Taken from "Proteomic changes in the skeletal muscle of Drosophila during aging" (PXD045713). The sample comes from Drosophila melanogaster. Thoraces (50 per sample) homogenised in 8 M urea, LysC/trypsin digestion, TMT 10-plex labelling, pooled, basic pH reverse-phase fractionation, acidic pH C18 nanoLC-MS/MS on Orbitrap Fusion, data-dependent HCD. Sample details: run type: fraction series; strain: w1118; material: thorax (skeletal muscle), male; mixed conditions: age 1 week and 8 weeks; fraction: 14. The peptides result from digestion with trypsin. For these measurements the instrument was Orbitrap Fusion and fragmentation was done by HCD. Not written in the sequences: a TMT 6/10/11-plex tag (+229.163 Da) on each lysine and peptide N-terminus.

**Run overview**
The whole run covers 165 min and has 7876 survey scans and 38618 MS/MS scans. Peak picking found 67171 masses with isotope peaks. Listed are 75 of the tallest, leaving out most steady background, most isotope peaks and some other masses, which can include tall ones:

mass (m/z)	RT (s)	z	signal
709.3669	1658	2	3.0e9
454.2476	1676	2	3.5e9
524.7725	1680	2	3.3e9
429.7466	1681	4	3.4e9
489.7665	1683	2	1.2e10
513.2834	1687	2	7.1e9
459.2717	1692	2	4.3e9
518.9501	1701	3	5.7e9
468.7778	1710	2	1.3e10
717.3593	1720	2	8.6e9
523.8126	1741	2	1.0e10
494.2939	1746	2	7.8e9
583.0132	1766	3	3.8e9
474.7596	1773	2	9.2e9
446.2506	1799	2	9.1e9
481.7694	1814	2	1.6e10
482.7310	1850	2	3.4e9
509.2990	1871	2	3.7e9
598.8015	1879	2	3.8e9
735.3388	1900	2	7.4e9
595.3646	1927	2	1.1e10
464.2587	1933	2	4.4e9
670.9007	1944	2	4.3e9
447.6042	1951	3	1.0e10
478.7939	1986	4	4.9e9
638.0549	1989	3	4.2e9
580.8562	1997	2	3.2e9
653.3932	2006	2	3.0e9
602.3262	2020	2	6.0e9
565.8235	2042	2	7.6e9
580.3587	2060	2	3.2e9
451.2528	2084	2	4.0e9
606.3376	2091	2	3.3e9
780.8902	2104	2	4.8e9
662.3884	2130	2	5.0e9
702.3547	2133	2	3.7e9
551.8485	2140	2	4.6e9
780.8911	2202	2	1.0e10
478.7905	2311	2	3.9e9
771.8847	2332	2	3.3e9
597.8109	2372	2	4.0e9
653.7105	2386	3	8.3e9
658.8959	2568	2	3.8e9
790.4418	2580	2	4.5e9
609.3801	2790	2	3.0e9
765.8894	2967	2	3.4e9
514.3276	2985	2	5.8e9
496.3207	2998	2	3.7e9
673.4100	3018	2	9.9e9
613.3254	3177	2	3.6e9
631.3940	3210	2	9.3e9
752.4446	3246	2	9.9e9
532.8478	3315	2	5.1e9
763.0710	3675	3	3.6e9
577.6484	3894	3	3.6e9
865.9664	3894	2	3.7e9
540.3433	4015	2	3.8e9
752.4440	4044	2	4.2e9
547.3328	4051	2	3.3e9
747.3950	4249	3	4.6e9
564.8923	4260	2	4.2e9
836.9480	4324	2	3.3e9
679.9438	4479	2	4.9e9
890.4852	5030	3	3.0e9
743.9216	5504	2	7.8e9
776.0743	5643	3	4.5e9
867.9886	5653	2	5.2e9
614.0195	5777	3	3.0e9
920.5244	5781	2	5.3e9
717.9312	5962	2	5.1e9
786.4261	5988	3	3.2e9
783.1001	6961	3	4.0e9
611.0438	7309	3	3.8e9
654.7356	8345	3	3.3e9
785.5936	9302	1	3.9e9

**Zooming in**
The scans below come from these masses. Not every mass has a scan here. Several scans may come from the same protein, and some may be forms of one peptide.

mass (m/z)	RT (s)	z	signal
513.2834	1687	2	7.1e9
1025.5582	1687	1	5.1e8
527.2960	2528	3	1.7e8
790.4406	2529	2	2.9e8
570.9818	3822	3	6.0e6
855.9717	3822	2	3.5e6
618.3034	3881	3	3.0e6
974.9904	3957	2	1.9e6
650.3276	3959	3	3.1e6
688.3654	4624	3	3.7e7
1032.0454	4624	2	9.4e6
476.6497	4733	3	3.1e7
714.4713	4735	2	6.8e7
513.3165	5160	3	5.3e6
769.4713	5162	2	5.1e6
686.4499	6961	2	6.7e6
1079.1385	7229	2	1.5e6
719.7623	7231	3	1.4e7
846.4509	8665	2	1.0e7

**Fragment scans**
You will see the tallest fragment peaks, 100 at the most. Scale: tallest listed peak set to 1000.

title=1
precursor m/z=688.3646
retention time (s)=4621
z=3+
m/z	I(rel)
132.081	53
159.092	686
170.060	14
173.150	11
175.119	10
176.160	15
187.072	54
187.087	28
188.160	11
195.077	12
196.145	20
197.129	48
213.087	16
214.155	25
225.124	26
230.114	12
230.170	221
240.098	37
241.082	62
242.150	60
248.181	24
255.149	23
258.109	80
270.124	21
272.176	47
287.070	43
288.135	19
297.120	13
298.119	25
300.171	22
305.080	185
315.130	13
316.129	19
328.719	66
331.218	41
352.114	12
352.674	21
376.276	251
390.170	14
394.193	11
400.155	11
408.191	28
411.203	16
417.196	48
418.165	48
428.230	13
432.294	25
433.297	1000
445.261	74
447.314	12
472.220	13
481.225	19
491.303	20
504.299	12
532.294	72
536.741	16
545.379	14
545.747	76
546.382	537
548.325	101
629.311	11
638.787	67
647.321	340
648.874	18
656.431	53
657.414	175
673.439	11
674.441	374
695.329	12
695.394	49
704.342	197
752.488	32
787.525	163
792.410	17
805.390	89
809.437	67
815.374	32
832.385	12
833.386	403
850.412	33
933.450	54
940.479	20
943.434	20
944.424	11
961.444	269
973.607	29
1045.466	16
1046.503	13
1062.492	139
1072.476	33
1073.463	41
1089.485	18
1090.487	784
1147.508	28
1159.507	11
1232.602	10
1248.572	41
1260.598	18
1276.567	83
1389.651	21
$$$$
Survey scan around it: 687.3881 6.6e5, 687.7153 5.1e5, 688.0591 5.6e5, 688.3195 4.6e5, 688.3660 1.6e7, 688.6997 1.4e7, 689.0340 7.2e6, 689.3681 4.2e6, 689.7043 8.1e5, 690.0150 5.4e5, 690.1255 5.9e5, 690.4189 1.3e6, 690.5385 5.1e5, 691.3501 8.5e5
Best candidate: TNSDGEQEWLQLGK (very strong)
Peaks accounted for: 159.092 [imm W] | 187.072 [int(GE)] | 214.155 [int(LQ-CO)] | 230.114 [int(EQ-CO)] | 230.170 [intact tag] | 240.098 [int(EQ-H2O)] | 242.150 [int(LQ)] | 258.109 [int(EQ)] | 272.176 [int(WL-CO)] | 288.135 [int(EW-CO)] | 297.120 [int(GEQ-H2O)] | 298.119 [int(EW-H2O)] | 300.171 [int(WL)] | 315.130 [int(GEQ)] | 316.129 [int(EW)] | 331.218 [b(1)+] | 376.276 [y(1)+] | 428.230 [int(WLQ)] | 433.297 [y(2)+] | 445.261 [b(2)+] | 504.299 [a(3)+] | 532.294 [b(3)+] | 546.382 [y(3)+] | 629.311 [b(4)-H2O+] | 647.321 [b(4)+] | 656.431 [y(4)-H2O+] | 657.414 [y(4)-NH3+] | 674.441 [y(4)+] | 704.342 [b(5)+] | 787.525 [y(5)+] | 805.390 [a(6)+] | 815.374 [b(6)-H2O+] | 833.386 [b(6)+] | 933.450 [a(7)+] | 943.434 [b(7)-H2O+] | 944.424 [b(7)-NH3+] | 961.444 [b(7)+] | 973.607 [y(6)+] | 1062.492 [a(8)+] | 1072.476 [b(8)-H2O+] | 1073.463 [b(8)-NH3+] | 1090.487 [b(8)+] | 1248.572 [a(9)+] | 1276.567 [b(9)+] | 1389.651 [b(10)+]

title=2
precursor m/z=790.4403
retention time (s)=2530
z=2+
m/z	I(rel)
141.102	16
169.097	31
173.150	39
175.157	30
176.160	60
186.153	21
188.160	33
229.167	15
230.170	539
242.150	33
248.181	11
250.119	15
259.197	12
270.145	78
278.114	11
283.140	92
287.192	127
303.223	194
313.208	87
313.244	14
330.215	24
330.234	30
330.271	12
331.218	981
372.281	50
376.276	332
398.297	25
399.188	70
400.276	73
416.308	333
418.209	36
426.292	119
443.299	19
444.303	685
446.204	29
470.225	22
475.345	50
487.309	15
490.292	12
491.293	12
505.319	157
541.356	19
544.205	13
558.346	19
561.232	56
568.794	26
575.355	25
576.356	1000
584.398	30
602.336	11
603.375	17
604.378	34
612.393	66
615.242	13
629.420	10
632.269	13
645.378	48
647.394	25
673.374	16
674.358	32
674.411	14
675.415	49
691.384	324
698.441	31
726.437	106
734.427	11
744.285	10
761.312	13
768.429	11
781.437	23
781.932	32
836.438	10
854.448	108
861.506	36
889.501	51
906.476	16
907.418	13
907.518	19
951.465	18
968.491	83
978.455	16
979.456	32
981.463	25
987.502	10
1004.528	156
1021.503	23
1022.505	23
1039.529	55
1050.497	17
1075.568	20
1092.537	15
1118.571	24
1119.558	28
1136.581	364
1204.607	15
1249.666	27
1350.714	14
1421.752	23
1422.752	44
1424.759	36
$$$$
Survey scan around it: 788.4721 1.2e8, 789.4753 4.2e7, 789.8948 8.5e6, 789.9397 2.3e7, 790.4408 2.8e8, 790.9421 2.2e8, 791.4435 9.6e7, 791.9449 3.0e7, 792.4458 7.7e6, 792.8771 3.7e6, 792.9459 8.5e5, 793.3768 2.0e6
Best candidate: TIPANYDAEK (very strong)
Peaks accounted for: 141.102 [int(PA-CO)] | 169.097 [int(PA)] | 230.170 [intact tag] | 250.119 [int(NY-CO)] | 278.114 [int(NY)] | 283.140 [int(PAN)] | 303.223 [a(1)+] | 331.218 [b(1)+] | 376.276 [y(1)+] | 416.308 [a(2)+] | 426.292 [b(2)-H2O+] | 444.303 [b(2)+] | 446.204 [int(PANY)] | 487.309 [y(2)-H2O+] | 505.319 [y(2)+] | 541.356 [b(3)+] | 558.346 [y(3)-H2O+] | 561.232 [int(PANYD)] | 568.794 [y(8)++] | 576.356 [y(3)+] | 584.398 [a(4)+] | 612.393 [b(4)+] | 632.269 [int(PANYDA)] | 673.374 [y(4)-H2O+] | 674.358 [y(4)-NH3+] | 691.384 [y(4)+] | 698.441 [a(5)+] | 726.437 [b(5)+] | 781.437 [p-H2O++] | 781.932 [p-NH3++] | 836.438 [y(5)-H2O+] | 854.448 [y(5)+] | 861.506 [a(6)+] | 889.501 [b(6)+] | 951.465 [y(6)-NH3+] | 968.491 [y(6)+] | 987.502 [b(7)-NH3+] | 1004.528 [b(7)+] | 1022.505 [y(7)-NH3+] | 1039.529 [y(7)+] | 1075.568 [b(8)+] | 1118.571 [y(8)-H2O+] | 1119.558 [y(8)-NH3+] | 1136.581 [y(8)+] | 1204.607 [b(9)+] | 1249.666 [y(9)+]

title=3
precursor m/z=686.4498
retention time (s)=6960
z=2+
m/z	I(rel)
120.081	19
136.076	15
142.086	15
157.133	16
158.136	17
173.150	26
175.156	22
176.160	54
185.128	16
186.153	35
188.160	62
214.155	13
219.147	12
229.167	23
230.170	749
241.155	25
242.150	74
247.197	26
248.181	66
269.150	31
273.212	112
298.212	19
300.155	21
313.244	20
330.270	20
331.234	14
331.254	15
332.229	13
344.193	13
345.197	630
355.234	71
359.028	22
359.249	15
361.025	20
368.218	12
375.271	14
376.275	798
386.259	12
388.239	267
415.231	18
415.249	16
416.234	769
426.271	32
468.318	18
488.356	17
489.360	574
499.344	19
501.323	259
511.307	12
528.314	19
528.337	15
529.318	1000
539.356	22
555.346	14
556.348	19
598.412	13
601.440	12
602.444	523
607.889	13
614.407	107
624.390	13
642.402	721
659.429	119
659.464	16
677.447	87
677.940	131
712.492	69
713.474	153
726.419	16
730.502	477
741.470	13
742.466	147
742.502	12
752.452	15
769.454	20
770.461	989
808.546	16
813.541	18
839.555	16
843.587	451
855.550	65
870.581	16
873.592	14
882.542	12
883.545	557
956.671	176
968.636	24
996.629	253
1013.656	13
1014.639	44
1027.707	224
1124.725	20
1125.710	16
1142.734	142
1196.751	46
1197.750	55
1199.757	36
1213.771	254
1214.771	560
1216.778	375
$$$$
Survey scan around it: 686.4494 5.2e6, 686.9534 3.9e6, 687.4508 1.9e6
Best candidate: DALLQLLK (very strong)
Peaks accounted for: 157.133 [int(AL-CO)] | 185.128 [int(AL)] | 214.155 [int(LQ-CO)] | 230.170 [intact tag] | 242.150 [int(LQ)] | 298.212 [int(ALL)] | 345.197 [b(1)+] | 355.234 [int(LLQ)] | 359.249 [y(1)-NH3+] | 376.275 [y(1)+] | 388.239 [a(2)+] | 416.234 [b(2)+] | 426.271 [int(ALLQ)] | 468.318 [int(LLQL)] | 489.360 [y(2)+] | 501.323 [a(3)+] | 511.307 [b(3)-H2O+] | 529.318 [b(3)+] | 602.444 [y(3)+] | 614.407 [a(4)+] | 624.390 [b(4)-H2O+] | 642.402 [b(4)+] | 677.447 [p-H2O++] | 677.940 [p-NH3++] | 712.492 [y(4)-H2O+] | 713.474 [y(4)-NH3+] | 730.502 [y(4)+] | 742.466 [a(5)+] | 752.452 [b(5)-H2O+] | 770.461 [b(5)+] | 843.587 [y(5)+] | 855.550 [a(6)+] | 883.545 [b(6)+] | 956.671 [y(6)+] | 968.636 [a(7)+] | 996.629 [b(7)+] | 1027.707 [y(7)+]

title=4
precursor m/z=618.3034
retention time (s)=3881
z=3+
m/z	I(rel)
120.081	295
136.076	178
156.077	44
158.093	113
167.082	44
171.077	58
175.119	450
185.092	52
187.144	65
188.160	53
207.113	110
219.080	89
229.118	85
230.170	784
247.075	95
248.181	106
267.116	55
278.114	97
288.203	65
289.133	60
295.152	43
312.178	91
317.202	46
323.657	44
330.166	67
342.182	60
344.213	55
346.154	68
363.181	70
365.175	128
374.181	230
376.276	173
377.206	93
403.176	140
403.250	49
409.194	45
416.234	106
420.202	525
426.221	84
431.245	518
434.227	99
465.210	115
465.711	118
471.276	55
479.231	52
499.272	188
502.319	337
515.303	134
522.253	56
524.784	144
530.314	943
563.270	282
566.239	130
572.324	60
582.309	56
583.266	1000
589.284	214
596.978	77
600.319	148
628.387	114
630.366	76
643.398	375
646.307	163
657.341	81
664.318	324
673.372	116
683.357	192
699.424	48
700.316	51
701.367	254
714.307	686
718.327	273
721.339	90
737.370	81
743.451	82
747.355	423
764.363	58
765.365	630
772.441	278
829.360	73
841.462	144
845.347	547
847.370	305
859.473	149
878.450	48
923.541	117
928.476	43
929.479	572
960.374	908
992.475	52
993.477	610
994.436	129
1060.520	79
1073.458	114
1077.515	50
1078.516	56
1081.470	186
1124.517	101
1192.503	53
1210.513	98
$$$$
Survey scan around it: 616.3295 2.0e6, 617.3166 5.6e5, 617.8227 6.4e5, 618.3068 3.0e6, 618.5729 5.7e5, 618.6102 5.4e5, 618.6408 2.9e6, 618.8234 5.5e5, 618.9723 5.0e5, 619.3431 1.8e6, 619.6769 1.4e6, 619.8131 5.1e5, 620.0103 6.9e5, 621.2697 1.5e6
Best candidate: SNVLESFEEYNHR (very strong)
Peaks accounted for: 120.081 [imm F] | 136.076 [imm Y] | 158.093 [y(1)-NH3+] | 175.119 [y(1)+] | 230.170 [intact tag] | 295.152 [y(2)-NH3+] | 312.178 [y(2)+] | 317.202 [b(1)+] | 330.166 [int(LES)] | 403.250 [a(2)+] | 409.194 [y(3)-NH3+] | 426.221 [y(3)+] | 431.245 [b(2)+] | 502.319 [a(3)+] | 530.314 [b(3)+] | 589.284 [y(4)+] | 643.398 [b(4)+] | 700.316 [y(5)-H2O+] | 718.327 [y(5)+] | 772.441 [b(5)+] | 829.360 [y(6)-H2O+] | 841.462 [b(6)-H2O+] | 847.370 [y(6)+] | 859.473 [b(6)+] | 994.436 [y(7)+] | 1081.470 [y(8)+] | 1192.503 [y(9)-H2O+] | 1210.513 [y(9)+]

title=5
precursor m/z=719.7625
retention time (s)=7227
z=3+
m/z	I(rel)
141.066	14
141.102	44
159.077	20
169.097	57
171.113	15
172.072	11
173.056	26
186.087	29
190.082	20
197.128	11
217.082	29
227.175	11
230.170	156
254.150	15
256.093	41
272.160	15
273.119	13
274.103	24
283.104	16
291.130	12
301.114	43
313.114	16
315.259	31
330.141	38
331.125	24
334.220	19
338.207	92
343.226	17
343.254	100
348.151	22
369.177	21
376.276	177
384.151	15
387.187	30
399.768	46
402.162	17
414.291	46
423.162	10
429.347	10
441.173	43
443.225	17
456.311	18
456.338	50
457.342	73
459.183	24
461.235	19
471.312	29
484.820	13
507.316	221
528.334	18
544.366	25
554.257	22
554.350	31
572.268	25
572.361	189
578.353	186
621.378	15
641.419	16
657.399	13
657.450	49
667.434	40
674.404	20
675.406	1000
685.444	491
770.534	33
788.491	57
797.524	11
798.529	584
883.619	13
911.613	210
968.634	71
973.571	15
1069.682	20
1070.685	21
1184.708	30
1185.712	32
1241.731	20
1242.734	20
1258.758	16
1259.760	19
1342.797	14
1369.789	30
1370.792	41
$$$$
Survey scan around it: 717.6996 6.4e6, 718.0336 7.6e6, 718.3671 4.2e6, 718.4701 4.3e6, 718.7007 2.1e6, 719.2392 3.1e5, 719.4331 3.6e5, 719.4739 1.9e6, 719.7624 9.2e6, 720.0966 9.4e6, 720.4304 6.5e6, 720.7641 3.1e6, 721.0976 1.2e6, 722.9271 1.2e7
Best candidate: LAGTLLLGTDGQIPAMK (very strong)
Peaks accounted for: 141.066 [int(GT-H2O)] | 141.102 [int(PA-CO)] | 159.077 [int(GT)] | 169.097 [int(PA)] | 171.113 [int(LG)] | 173.056 [int(DG)] | 186.087 [int(GQ)] | 217.082 [int(TD)] | 227.175 [int(LL)] | 230.170 [intact tag] | 254.150 [int(GTL-H2O)] | 256.093 [int(GTD-H2O)] | 272.160 [int(GTL)] | 274.103 [int(GTD)] | 301.114 [int(DGQ)] | 315.259 [a(1)+] | 331.125 [int(GTDG)] | 338.207 [y(4)++] | 343.254 [b(1)+] | 376.276 [y(1)+] | 387.187 [int(LGTD)] | 402.162 [int(TDGQ)] | 414.291 [b(2)+] | 471.312 [b(3)+] | 507.316 [y(2)+] | 544.366 [a(4)+] | 554.350 [b(4)-H2O+] | 572.361 [b(4)+] | 578.353 [y(3)+] | 657.399 [y(4)-H2O+] | 657.450 [a(5)+] | 667.434 [b(5)-H2O+] | 675.406 [y(4)+] | 685.444 [b(5)+] | 770.534 [a(6)+] | 788.491 [y(5)+] | 798.529 [b(6)+] | 883.619 [a(7)+] | 911.613 [b(7)+] | 968.634 [b(8)+] | 973.571 [y(7)+] | 1069.682 [b(9)+] | 1070.685 [b(9)+ M+1] | 1184.708 [b(10)+] | 1185.712 [b(10)+ M+1] | 1241.731 [b(11)+] | 1242.734 [b(11)+ M+1] | 1369.789 [b(12)+] | 1370.792 [b(12)+ M+1]

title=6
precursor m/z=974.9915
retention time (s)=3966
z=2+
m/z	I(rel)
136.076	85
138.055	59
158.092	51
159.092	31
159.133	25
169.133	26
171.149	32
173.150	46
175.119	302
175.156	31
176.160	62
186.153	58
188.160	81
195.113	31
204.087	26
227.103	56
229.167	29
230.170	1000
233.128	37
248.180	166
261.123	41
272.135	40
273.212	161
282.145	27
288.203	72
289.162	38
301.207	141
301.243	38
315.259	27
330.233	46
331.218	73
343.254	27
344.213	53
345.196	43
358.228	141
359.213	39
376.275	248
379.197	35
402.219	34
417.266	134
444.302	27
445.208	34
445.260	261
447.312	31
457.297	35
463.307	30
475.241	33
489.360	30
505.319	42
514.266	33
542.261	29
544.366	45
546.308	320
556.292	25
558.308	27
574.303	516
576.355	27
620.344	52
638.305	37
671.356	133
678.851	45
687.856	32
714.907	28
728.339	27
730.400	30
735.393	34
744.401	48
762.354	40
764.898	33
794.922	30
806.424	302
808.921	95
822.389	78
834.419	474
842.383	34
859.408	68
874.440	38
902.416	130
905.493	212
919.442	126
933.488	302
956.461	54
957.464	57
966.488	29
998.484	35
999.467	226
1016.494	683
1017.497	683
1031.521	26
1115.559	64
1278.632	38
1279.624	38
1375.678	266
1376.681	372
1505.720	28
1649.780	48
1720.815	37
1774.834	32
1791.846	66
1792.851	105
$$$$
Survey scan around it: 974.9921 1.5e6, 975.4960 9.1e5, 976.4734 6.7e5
Best candidate: AGSEPYVPPPSYWNR (very strong)
Peaks accounted for: 136.076 [imm Y] | 158.092 [y(1)-NH3+] | 159.092 [imm W] | 175.119 [y(1)+] | 195.113 [int(PP)] | 227.103 [int(EP)] | 230.170 [intact tag] | 233.128 [int(PY-CO)] | 261.123 [int(PY)] | 272.135 [y(2)-NH3+] | 273.212 [a(1)+] | 282.145 [int(PPS)] | 289.162 [y(2)+] | 301.207 [b(1)+] | 330.233 [a(2)+] | 358.228 [b(2)+] | 379.197 [int(PPPS)] | 417.266 [a(3)+] | 445.208 [int(PPSY)] | 445.260 [b(3)+] | 475.241 [y(3)+] | 542.261 [int(PPPSY)] | 546.308 [a(4)+] | 556.292 [b(4)-H2O+] | 574.303 [b(4)+] | 638.305 [y(4)+] | 671.356 [b(5)+] | 728.339 [int(PPPSYW)] | 806.424 [a(6)+] | 822.389 [y(6)+] | 834.419 [b(6)+] | 902.416 [y(7)-NH3+] | 905.493 [a(7)+] | 919.442 [y(7)+] | 933.488 [b(7)+] | 998.484 [y(8)-H2O+] | 999.467 [y(8)-NH3+] | 1016.494 [y(8)+] | 1017.497 [y(8)+ M+1] | 1115.559 [y(9)+] | 1278.632 [y(10)+] | 1375.678 [y(11)+] | 1376.681 [y(11)+ M+1]

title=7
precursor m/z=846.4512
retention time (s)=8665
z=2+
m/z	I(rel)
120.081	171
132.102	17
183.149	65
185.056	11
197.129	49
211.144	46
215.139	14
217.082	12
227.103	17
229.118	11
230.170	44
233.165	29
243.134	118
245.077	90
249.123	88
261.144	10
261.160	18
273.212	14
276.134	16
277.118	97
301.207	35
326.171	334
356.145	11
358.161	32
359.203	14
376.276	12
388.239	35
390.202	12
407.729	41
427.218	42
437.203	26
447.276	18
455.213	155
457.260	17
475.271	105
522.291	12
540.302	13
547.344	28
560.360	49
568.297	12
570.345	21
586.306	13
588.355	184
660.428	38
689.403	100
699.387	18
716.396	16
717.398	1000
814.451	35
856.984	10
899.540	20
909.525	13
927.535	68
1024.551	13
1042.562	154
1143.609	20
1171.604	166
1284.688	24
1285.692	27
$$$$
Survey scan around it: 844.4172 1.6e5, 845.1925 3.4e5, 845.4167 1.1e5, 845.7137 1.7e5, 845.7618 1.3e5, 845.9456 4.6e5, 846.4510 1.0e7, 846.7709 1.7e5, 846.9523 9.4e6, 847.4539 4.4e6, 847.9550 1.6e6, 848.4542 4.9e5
Best candidate: ASSLEPLDELFEL (very strong)
Peaks accounted for: 120.081 [imm F] | 132.102 [y(1)+] | 183.149 [int(PL-CO)] | 211.144 [int(PL)] | 217.082 [int(DE-CO)] | 227.103 [int(EP)] | 229.118 [int(LD)] | 230.170 [intact tag] | 233.165 [int(LF-CO)] | 243.134 [y(2)-H2O+] | 245.077 [int(DE)] | 249.123 [int(FE-CO)] | 261.144 [y(2)+] | 261.160 [int(LF)] | 273.212 [a(1)+] | 277.118 [int(FE)] | 301.207 [b(1)+] | 326.171 [int(PLD)] | 358.161 [int(LDE)] | 388.239 [b(2)+] | 390.202 [y(3)-H2O+] | 427.218 [int(SLEP)] | 447.276 [a(3)+] | 455.213 [int(EPLD)] | 457.260 [b(3)-H2O+] | 475.271 [b(3)+] | 560.360 [a(4)+] | 568.297 [int(PLDEL)] | 570.345 [b(4)-H2O+] | 588.355 [b(4)+] | 689.403 [a(5)+] | 699.387 [b(5)-H2O+] | 717.398 [b(5)+] | 814.451 [b(6)+] | 899.540 [a(7)+] | 909.525 [b(7)-H2O+] | 927.535 [b(7)+] | 1024.551 [b(8)-H2O+] | 1042.562 [b(8)+] | 1143.609 [a(9)+] | 1171.604 [b(9)+] | 1284.688 [b(10)+] | 1285.692 [b(10)+ M+1]

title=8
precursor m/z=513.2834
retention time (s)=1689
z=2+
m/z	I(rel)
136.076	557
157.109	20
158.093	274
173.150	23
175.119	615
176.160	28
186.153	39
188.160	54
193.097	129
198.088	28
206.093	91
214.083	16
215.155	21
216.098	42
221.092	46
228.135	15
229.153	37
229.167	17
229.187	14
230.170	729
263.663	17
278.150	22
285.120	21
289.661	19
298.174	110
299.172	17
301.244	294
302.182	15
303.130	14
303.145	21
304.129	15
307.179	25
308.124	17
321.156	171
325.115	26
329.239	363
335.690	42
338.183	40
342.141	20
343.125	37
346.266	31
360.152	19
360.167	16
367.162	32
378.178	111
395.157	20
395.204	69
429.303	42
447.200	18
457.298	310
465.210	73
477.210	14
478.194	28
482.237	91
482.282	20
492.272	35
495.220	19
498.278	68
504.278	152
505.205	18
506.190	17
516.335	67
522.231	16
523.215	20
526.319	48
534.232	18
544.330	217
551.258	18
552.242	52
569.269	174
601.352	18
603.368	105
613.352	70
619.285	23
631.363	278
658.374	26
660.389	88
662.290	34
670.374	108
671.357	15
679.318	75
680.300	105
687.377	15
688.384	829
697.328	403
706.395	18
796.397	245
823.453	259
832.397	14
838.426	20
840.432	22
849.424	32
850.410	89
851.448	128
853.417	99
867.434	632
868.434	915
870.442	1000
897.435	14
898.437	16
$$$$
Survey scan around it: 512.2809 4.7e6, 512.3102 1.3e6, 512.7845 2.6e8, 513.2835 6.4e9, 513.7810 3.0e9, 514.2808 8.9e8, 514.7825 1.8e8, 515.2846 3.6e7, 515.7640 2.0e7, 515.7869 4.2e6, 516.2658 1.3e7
Best candidate: VQSSGYR (very strong)
Peaks accounted for: 136.076 [imm Y] | 157.109 [y(1)-H2O+] | 158.093 [y(1)-NH3+] | 175.119 [y(1)+] | 193.097 [int(GY-CO)] | 198.088 [int(QS-H2O)] | 216.098 [int(QS)] | 221.092 [int(GY)] | 230.170 [intact tag] | 285.120 [int(QSS-H2O)] | 301.244 [a(1)+] | 303.130 [int(QSS)] | 308.124 [int(SGY)] | 321.156 [y(2)-NH3+] | 329.239 [b(1)+] | 338.183 [y(2)+] | 360.152 [int(QSSG)] | 378.178 [y(3)-NH3+] | 395.157 [int(SSGY)] | 395.204 [y(3)+] | 429.303 [a(2)+] | 457.298 [b(2)+] | 465.210 [y(4)-NH3+] | 482.237 [y(4)+] | 504.278 [p-H2O++] | 516.335 [a(3)+] | 526.319 [b(3)-H2O+] | 544.330 [b(3)+] | 551.258 [y(5)-H2O+] | 552.242 [y(5)-NH3+] | 569.269 [y(5)+] | 603.368 [a(4)+] | 613.352 [b(4)-H2O+] | 631.363 [b(4)+] | 660.389 [a(5)+] | 670.374 [b(5)-H2O+] | 671.357 [b(5)-NH3+] | 679.318 [y(6)-H2O+] | 680.300 [y(6)-NH3+] | 688.384 [b(5)+] | 697.328 [y(6)+] | 823.453 [a(6)+] | 851.448 [b(6)+]

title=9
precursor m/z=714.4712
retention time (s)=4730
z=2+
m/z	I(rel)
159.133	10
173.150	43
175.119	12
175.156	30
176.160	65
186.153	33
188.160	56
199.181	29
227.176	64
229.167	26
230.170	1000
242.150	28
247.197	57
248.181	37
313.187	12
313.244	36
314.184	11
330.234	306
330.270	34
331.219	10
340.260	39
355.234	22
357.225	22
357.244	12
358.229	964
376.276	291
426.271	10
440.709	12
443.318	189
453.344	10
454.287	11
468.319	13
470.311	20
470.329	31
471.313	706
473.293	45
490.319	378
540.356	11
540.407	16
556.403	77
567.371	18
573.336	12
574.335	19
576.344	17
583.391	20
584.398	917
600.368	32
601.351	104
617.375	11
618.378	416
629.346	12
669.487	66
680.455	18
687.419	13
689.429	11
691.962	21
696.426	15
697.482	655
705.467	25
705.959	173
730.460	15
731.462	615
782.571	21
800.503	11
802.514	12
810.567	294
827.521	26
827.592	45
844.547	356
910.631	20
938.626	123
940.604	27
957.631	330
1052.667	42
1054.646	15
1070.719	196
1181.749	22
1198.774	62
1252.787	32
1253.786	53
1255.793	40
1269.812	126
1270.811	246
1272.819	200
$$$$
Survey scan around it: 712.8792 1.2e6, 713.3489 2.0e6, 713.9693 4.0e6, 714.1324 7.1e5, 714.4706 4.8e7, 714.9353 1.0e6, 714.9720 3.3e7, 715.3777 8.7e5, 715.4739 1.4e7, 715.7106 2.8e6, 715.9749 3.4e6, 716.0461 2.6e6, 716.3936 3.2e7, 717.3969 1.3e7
Best candidate: QILILQNK (very strong)
Peaks accounted for: 199.181 [int(IL-CO)] | 227.176 [int(IL)] | 230.170 [intact tag] | 242.150 [int(LQ)] | 330.234 [a(1)+] | 340.260 [int(ILI)] | 355.234 [int(ILQ)] | 358.229 [b(1)+] | 376.276 [y(1)+] | 443.318 [a(2)+] | 453.344 [int(ILIL)] | 454.287 [b(2)-NH3+] | 468.319 [int(LILQ)] | 471.313 [b(2)+] | 473.293 [y(2)-NH3+] | 490.319 [y(2)+] | 556.403 [a(3)+] | 567.371 [b(3)-NH3+] | 584.398 [b(3)+] | 600.368 [y(3)-H2O+] | 601.351 [y(3)-NH3+] | 618.378 [y(3)+] | 669.487 [a(4)+] | 680.455 [b(4)-NH3+] | 697.482 [b(4)+] | 705.467 [p-H2O++] | 705.959 [p-NH3++] | 731.462 [y(4)+] | 782.571 [a(5)+] | 810.567 [b(5)+] | 827.521 [y(5)-NH3+] | 844.547 [y(5)+] | 910.631 [a(6)+] | 938.626 [b(6)+] | 940.604 [y(6)-NH3+] | 957.631 [y(6)+] | 1052.667 [b(7)+] | 1070.719 [y(7)+]

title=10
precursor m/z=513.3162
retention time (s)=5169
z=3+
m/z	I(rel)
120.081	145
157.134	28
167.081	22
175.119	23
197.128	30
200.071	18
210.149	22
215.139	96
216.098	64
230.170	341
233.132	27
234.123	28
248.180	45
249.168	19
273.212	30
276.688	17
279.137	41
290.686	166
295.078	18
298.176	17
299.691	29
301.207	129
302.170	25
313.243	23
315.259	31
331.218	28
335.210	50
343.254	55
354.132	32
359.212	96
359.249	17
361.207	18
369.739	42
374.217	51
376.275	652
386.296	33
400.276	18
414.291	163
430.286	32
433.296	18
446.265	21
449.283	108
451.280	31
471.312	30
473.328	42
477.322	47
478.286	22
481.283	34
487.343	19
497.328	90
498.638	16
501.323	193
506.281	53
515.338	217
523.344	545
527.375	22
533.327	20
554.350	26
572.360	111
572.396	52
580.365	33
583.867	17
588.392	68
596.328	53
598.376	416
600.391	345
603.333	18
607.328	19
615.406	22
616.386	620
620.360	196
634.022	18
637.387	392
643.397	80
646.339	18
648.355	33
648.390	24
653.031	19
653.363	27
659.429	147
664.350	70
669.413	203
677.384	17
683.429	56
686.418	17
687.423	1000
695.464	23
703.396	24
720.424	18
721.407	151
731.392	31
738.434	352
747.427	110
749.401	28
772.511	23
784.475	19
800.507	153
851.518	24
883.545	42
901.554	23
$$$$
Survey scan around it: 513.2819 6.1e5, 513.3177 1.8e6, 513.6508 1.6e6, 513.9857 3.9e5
Best candidate: ALTTAITNFK (very strong)
Peaks accounted for: 120.081 [imm F] | 197.128 [int(LT-H2O)] | 215.139 [int(LT)] | 216.098 [int(TN)] | 230.170 [intact tag] | 273.212 [a(1)+] | 301.207 [b(1)+] | 359.249 [y(1)-NH3+] | 361.207 [y(4)-NH3++] | 376.275 [y(1)+] | 386.296 [a(2)+] | 414.291 [b(2)+] | 487.343 [a(3)+] | 497.328 [b(3)-H2O+] | 515.338 [b(3)+] | 523.344 [y(2)+] | 588.392 [a(4)+] | 598.376 [b(4)-H2O+] | 616.386 [b(4)+] | 620.360 [y(3)-NH3+] | 637.387 [y(3)+] | 659.429 [a(5)+] | 669.413 [b(5)-H2O+] | 687.423 [b(5)+] | 720.424 [y(4)-H2O+] | 721.407 [y(4)-NH3+] | 738.434 [y(4)+] | 772.511 [a(6)+] | 800.507 [b(6)+] | 851.518 [y(5)+] | 883.545 [b(7)-H2O+] | 901.554 [b(7)+]

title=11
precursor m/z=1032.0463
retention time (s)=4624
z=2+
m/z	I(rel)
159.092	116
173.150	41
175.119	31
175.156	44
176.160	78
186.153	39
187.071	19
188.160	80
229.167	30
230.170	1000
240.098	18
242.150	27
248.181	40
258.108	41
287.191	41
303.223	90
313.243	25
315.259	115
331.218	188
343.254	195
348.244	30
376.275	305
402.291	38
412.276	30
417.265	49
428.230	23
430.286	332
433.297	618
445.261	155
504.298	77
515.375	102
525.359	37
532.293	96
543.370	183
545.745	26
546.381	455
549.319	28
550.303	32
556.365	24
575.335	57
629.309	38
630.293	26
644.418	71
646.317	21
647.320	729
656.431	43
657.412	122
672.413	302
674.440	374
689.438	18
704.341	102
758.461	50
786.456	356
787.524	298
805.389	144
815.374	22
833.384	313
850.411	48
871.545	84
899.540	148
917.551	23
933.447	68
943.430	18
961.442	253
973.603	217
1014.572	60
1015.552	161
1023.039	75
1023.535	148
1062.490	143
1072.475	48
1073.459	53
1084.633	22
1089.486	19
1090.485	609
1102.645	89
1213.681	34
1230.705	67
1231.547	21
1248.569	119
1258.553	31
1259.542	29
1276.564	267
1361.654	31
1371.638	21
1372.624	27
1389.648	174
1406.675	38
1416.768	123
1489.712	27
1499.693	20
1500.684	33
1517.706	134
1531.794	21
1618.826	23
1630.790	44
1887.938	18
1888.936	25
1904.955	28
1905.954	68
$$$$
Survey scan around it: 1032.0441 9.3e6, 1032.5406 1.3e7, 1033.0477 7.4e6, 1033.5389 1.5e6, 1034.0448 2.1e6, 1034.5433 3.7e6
Same neutral mass as scan 1, in a different charge state and at about the same time. Recurring here: that scan's b(9)+, b(10)+, y(1)+, y(2)+, y(3)+, y(4)+, y(5)+ and y(6)+.
Best candidate: TNSDGEQEWLQLGK (very strong)
Peaks accounted for: 159.092 [imm W] | 187.071 [int(GE)] | 230.170 [intact tag] | 240.098 [int(EQ-H2O)] | 242.150 [int(LQ)] | 258.108 [int(EQ)] | 303.223 [a(1)+] | 331.218 [b(1)+] | 376.275 [y(1)+] | 417.265 [a(2)+] | 428.230 [b(2)-NH3+] | 433.297 [y(2)+] | 445.261 [b(2)+] | 504.298 [a(3)+] | 532.293 [b(3)+] | 546.381 [y(3)+] | 629.309 [b(4)-H2O+] | 630.293 [b(4)-NH3+] | 647.320 [b(4)+] | 656.431 [y(4)-H2O+] | 657.412 [y(4)-NH3+] | 674.440 [y(4)+] | 704.341 [b(5)+] | 787.524 [y(5)+] | 805.389 [a(6)+] | 815.374 [b(6)-H2O+] | 833.384 [b(6)+] | 933.447 [a(7)+] | 943.430 [b(7)-H2O+] | 961.442 [b(7)+] | 973.603 [y(6)+] | 1023.039 [p-H2O++] | 1023.535 [p-NH3++] | 1062.490 [a(8)+] | 1072.475 [b(8)-H2O+] | 1073.459 [b(8)-NH3+] | 1084.633 [y(7)-H2O+] | 1090.485 [b(8)+] | 1102.645 [y(7)+] | 1213.681 [y(8)-NH3+] | 1230.705 [y(8)+] | 1248.569 [a(9)+] | 1258.553 [b(9)-H2O+] | 1259.542 [b(9)-NH3+] | 1276.564 [b(9)+] | 1361.654 [a(10)+] | 1371.638 [b(10)-H2O+] | 1372.624 [b(10)-NH3+] | 1389.648 [b(10)+] | 1416.768 [y(10)+] | 1489.712 [a(11)+] | 1499.693 [b(11)-H2O+] | 1500.684 [b(11)-NH3+] | 1517.706 [b(11)+] | 1531.794 [y(11)+] | 1618.826 [y(12)+] | 1630.790 [b(12)+]

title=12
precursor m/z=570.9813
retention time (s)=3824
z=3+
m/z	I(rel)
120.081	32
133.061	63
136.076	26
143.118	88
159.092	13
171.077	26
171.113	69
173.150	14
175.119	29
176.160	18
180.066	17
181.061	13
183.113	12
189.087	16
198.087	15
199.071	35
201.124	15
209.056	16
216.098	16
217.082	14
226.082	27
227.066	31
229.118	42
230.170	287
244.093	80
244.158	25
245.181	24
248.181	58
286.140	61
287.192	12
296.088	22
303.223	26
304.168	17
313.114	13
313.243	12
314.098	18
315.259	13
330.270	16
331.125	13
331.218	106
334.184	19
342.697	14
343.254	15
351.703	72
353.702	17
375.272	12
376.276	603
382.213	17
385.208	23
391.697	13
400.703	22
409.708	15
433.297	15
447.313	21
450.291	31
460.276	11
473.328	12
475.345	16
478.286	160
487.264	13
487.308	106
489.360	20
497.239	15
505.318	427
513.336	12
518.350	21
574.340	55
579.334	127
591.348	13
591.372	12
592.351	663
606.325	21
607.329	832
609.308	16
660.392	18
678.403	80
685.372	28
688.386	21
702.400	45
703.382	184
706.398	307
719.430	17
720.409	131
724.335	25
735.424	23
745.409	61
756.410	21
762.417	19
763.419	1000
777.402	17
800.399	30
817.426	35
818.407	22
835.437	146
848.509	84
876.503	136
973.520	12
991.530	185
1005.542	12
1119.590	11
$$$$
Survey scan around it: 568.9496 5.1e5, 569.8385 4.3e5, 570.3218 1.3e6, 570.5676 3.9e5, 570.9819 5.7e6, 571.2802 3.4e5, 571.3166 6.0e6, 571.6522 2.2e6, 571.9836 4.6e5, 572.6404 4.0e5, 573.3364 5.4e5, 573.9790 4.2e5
Best candidate: TFEVGLDQSEK (very strong)
Peaks accounted for: 120.081 [imm F] | 143.118 [int(GL-CO)] | 171.113 [int(GL)] | 189.087 [int(SE-CO)] | 198.087 [int(QS-H2O)] | 199.071 [int(SE-H2O)] | 201.124 [int(EV-CO)] | 216.098 [int(QS)] | 217.082 [int(SE)] | 229.118 [int(EV)] | 230.170 [intact tag] | 244.093 [int(DQ)] | 244.158 [y(2)-H2O++] | 286.140 [int(EVG)] | 303.223 [a(1)+] | 313.114 [int(DQS-H2O)] | 331.125 [int(DQS)] | 331.218 [b(1)+] | 351.703 [y(4)-H2O++] | 376.276 [y(1)+] | 385.208 [int(VGLD)] | 409.708 [y(5)-NH3++] | 450.291 [a(2)+] | 460.276 [b(2)-H2O+] | 478.286 [b(2)+] | 487.308 [y(2)-H2O+] | 505.318 [y(2)+] | 574.340 [y(3)-H2O+] | 579.334 [a(3)+] | 592.351 [y(3)+] | 607.329 [b(3)+] | 678.403 [a(4)+] | 688.386 [b(4)-H2O+] | 702.400 [y(4)-H2O+] | 703.382 [y(4)-NH3+] | 706.398 [b(4)+] | 720.409 [y(4)+] | 735.424 [a(5)+] | 745.409 [b(5)-H2O+] | 763.419 [b(5)+] | 817.426 [y(5)-H2O+] | 818.407 [y(5)-NH3+] | 835.437 [y(5)+] | 848.509 [a(6)+] | 876.503 [b(6)+] | 973.520 [b(7)-H2O+] | 991.530 [b(7)+] | 1005.542 [y(7)+] | 1119.590 [b(8)+]

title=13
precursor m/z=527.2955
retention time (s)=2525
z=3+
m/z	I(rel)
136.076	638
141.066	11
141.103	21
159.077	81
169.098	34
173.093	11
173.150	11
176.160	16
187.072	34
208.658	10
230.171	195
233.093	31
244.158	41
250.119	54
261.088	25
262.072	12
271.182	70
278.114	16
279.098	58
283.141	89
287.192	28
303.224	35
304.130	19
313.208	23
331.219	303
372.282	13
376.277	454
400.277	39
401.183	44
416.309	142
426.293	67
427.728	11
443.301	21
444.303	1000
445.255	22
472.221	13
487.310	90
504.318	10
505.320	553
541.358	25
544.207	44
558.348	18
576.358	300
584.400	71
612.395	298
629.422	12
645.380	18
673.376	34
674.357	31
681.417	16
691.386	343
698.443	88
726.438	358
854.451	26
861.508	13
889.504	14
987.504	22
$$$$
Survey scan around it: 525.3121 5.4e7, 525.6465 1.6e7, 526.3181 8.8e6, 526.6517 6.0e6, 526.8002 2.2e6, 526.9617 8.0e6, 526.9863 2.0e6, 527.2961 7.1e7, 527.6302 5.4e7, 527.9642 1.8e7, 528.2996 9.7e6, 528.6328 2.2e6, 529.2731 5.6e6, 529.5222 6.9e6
The same neutral mass as scan 2, at another charge and at about the same time. The peaks in common include that scan's b(4)+, b(5)+, b(6)+, y(1)+, y(2)+, y(3)+, y(4)+ and y(5)+.
Best candidate: TIPANYDAEK (very strong)
Peaks accounted for: 136.076 [imm Y] | 141.103 [int(PA-CO)] | 159.077 [int(DA-CO)] | 169.098 [int(PA)] | 187.072 [int(DA)] | 230.171 [intact tag] | 244.158 [y(2)-H2O++] | 250.119 [int(NY-CO)] | 278.114 [int(NY)] | 279.098 [int(YD)] | 283.141 [int(PAN)] | 303.224 [a(1)+] | 331.219 [b(1)+] | 376.277 [y(1)+] | 416.309 [a(2)+] | 426.293 [b(2)-H2O+] | 427.728 [y(5)++] | 444.303 [b(2)+] | 487.310 [y(2)-H2O+] | 505.320 [y(2)+] | 541.358 [b(3)+] | 558.348 [y(3)-H2O+] | 576.358 [y(3)+] | 584.400 [a(4)+] | 612.395 [b(4)+] | 673.376 [y(4)-H2O+] | 674.357 [y(4)-NH3+] | 691.386 [y(4)+] | 698.443 [a(5)+] | 726.438 [b(5)+] | 854.451 [y(5)+] | 861.508 [a(6)+] | 889.504 [b(6)+] | 987.504 [b(7)-NH3+]

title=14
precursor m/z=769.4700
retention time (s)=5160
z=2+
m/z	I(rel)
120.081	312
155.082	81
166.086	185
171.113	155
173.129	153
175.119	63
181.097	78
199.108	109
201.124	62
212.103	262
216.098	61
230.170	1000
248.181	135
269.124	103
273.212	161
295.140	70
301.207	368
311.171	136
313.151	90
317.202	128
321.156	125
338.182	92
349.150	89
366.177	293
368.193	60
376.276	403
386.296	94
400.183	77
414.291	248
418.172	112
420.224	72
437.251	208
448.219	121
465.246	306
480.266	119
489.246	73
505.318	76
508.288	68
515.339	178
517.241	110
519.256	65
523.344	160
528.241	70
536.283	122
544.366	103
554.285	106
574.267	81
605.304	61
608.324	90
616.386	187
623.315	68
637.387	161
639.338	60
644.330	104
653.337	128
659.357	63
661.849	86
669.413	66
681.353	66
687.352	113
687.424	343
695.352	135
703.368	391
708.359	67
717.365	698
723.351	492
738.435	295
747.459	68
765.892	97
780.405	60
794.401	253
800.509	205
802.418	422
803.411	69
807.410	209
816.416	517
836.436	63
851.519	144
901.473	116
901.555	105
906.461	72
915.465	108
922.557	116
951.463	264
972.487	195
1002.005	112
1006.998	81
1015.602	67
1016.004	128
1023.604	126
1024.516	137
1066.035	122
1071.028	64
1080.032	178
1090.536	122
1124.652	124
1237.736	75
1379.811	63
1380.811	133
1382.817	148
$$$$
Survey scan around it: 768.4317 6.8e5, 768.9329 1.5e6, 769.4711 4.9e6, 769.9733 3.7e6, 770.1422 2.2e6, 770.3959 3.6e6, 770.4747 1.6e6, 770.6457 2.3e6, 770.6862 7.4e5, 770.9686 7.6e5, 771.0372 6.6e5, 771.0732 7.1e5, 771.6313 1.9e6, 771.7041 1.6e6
The same neutral mass as scan 10, in a different charge state and at about the same time. Shared peaks include scan 10's b(5)+, b(6)+, b(7)+, y(1)+, y(2)+, y(3)+, y(4)+ and y(5)+.
Best candidate: ALTTAITNFK (very strong)
Peaks accounted for: 120.081 [imm F] | 230.170 [intact tag] | 273.212 [a(1)+] | 301.207 [b(1)+] | 376.276 [y(1)+] | 386.296 [a(2)+] | 414.291 [b(2)+] | 515.339 [b(3)+] | 523.344 [y(2)+] | 616.386 [b(4)+] | 637.387 [y(3)+] | 669.413 [b(5)-H2O+] | 687.424 [b(5)+] | 738.435 [y(4)+] | 800.509 [b(6)+] | 851.519 [y(5)+] | 901.555 [b(7)+] | 922.557 [y(6)+] | 1015.602 [b(8)+] | 1023.604 [y(7)+] | 1124.652 [y(8)+] | 1237.736 [y(9)+]

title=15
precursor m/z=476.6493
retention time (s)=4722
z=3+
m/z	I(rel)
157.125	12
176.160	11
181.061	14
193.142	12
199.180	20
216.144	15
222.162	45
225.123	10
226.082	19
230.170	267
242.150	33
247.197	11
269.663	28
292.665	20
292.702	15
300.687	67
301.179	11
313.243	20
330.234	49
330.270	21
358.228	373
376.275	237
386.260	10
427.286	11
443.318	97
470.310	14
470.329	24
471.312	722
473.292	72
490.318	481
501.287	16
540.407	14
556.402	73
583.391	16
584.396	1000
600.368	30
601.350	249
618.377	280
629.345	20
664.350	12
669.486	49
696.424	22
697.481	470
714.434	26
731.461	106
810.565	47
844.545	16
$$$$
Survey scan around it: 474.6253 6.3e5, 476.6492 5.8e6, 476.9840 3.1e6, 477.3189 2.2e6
Same neutral mass as scan 9, in a different charge state and at about the same time. Recurring here: scan 9's b(3)+, b(4)+, b(5)+, y(1)+, y(2)+, y(3)+, y(4)+ and y(5)+.
Best candidate: QILILQNK (very strong)
Peaks accounted for: 230.170 [intact tag] | 242.150 [int(LQ)] | 301.179 [y(3)-NH3++] | 330.234 [a(1)+] | 358.228 [b(1)+] | 376.275 [y(1)+] | 443.318 [a(2)+] | 471.312 [b(2)+] | 473.292 [y(2)-NH3+] | 490.318 [y(2)+] | 556.402 [a(3)+] | 584.396 [b(3)+] | 600.368 [y(3)-H2O+] | 601.350 [y(3)-NH3+] | 618.377 [y(3)+] | 669.486 [a(4)+] | 697.481 [b(4)+] | 714.434 [y(4)-NH3+] | 731.461 [y(4)+] | 810.565 [b(5)+] | 844.545 [y(5)+]

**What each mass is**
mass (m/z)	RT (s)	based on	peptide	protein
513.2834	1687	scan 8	VQSSGYR	Mf5 protein (Q9VFC7)
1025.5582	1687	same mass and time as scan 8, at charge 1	VQSSGYR	Mf5 protein (Q9VFC7)
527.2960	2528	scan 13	TIPANYDAEK	Mf5 protein (Q9VFC7)
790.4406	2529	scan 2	TIPANYDAEK	Mf5 protein (Q9VFC7)
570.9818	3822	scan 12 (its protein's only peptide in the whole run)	TFEVGLDQSEK	Trpm (rests on one peptide)
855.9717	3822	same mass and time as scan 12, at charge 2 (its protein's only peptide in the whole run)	TFEVGLDQSEK	Trpm (rests on one peptide)
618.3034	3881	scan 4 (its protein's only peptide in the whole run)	SNVLESFEEYNHR	EG:34F3.4 (rests on one peptide)
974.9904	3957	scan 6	AGSEPYVPPPSYWNR	Mf5 protein (Q9VFC7)
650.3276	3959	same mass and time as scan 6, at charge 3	AGSEPYVPPPSYWNR	Mf5 protein (Q9VFC7)
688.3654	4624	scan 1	TNSDGEQEWLQLGK	Phm
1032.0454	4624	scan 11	TNSDGEQEWLQLGK	Phm
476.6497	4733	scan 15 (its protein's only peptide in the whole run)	QILILQNK	eIF2gamma (rests on one peptide)
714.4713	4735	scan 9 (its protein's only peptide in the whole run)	QILILQNK	eIF2gamma (rests on one peptide)
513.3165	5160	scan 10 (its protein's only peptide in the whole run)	ALTTAITNFK	Nans (rests on one peptide)
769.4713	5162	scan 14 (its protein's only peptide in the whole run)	ALTTAITNFK	Nans (rests on one peptide)
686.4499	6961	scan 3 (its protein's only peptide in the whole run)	DALLQLLK	bys (rests on one peptide)
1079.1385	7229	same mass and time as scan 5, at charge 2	LAGTLLLGTDGQIPAMK	Phm
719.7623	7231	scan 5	LAGTLLLGTDGQIPAMK	Phm
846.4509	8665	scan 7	ASSLEPLDELFEL	a variant or close relative of Mf5 protein (Q9VFC7)

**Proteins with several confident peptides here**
- Scans 1, 5 and 11: 2 peptides of Peptidylglycine alpha-hydroxylating monooxygenase (Phm, O01404). These scans cover residues 201-217 and 256-269 of its 365 residues.
- Scans 2, 6, 7, 8 and 13: 4 peptides of Mf5 protein (Mf, Q9VFC7) or of its close relatives.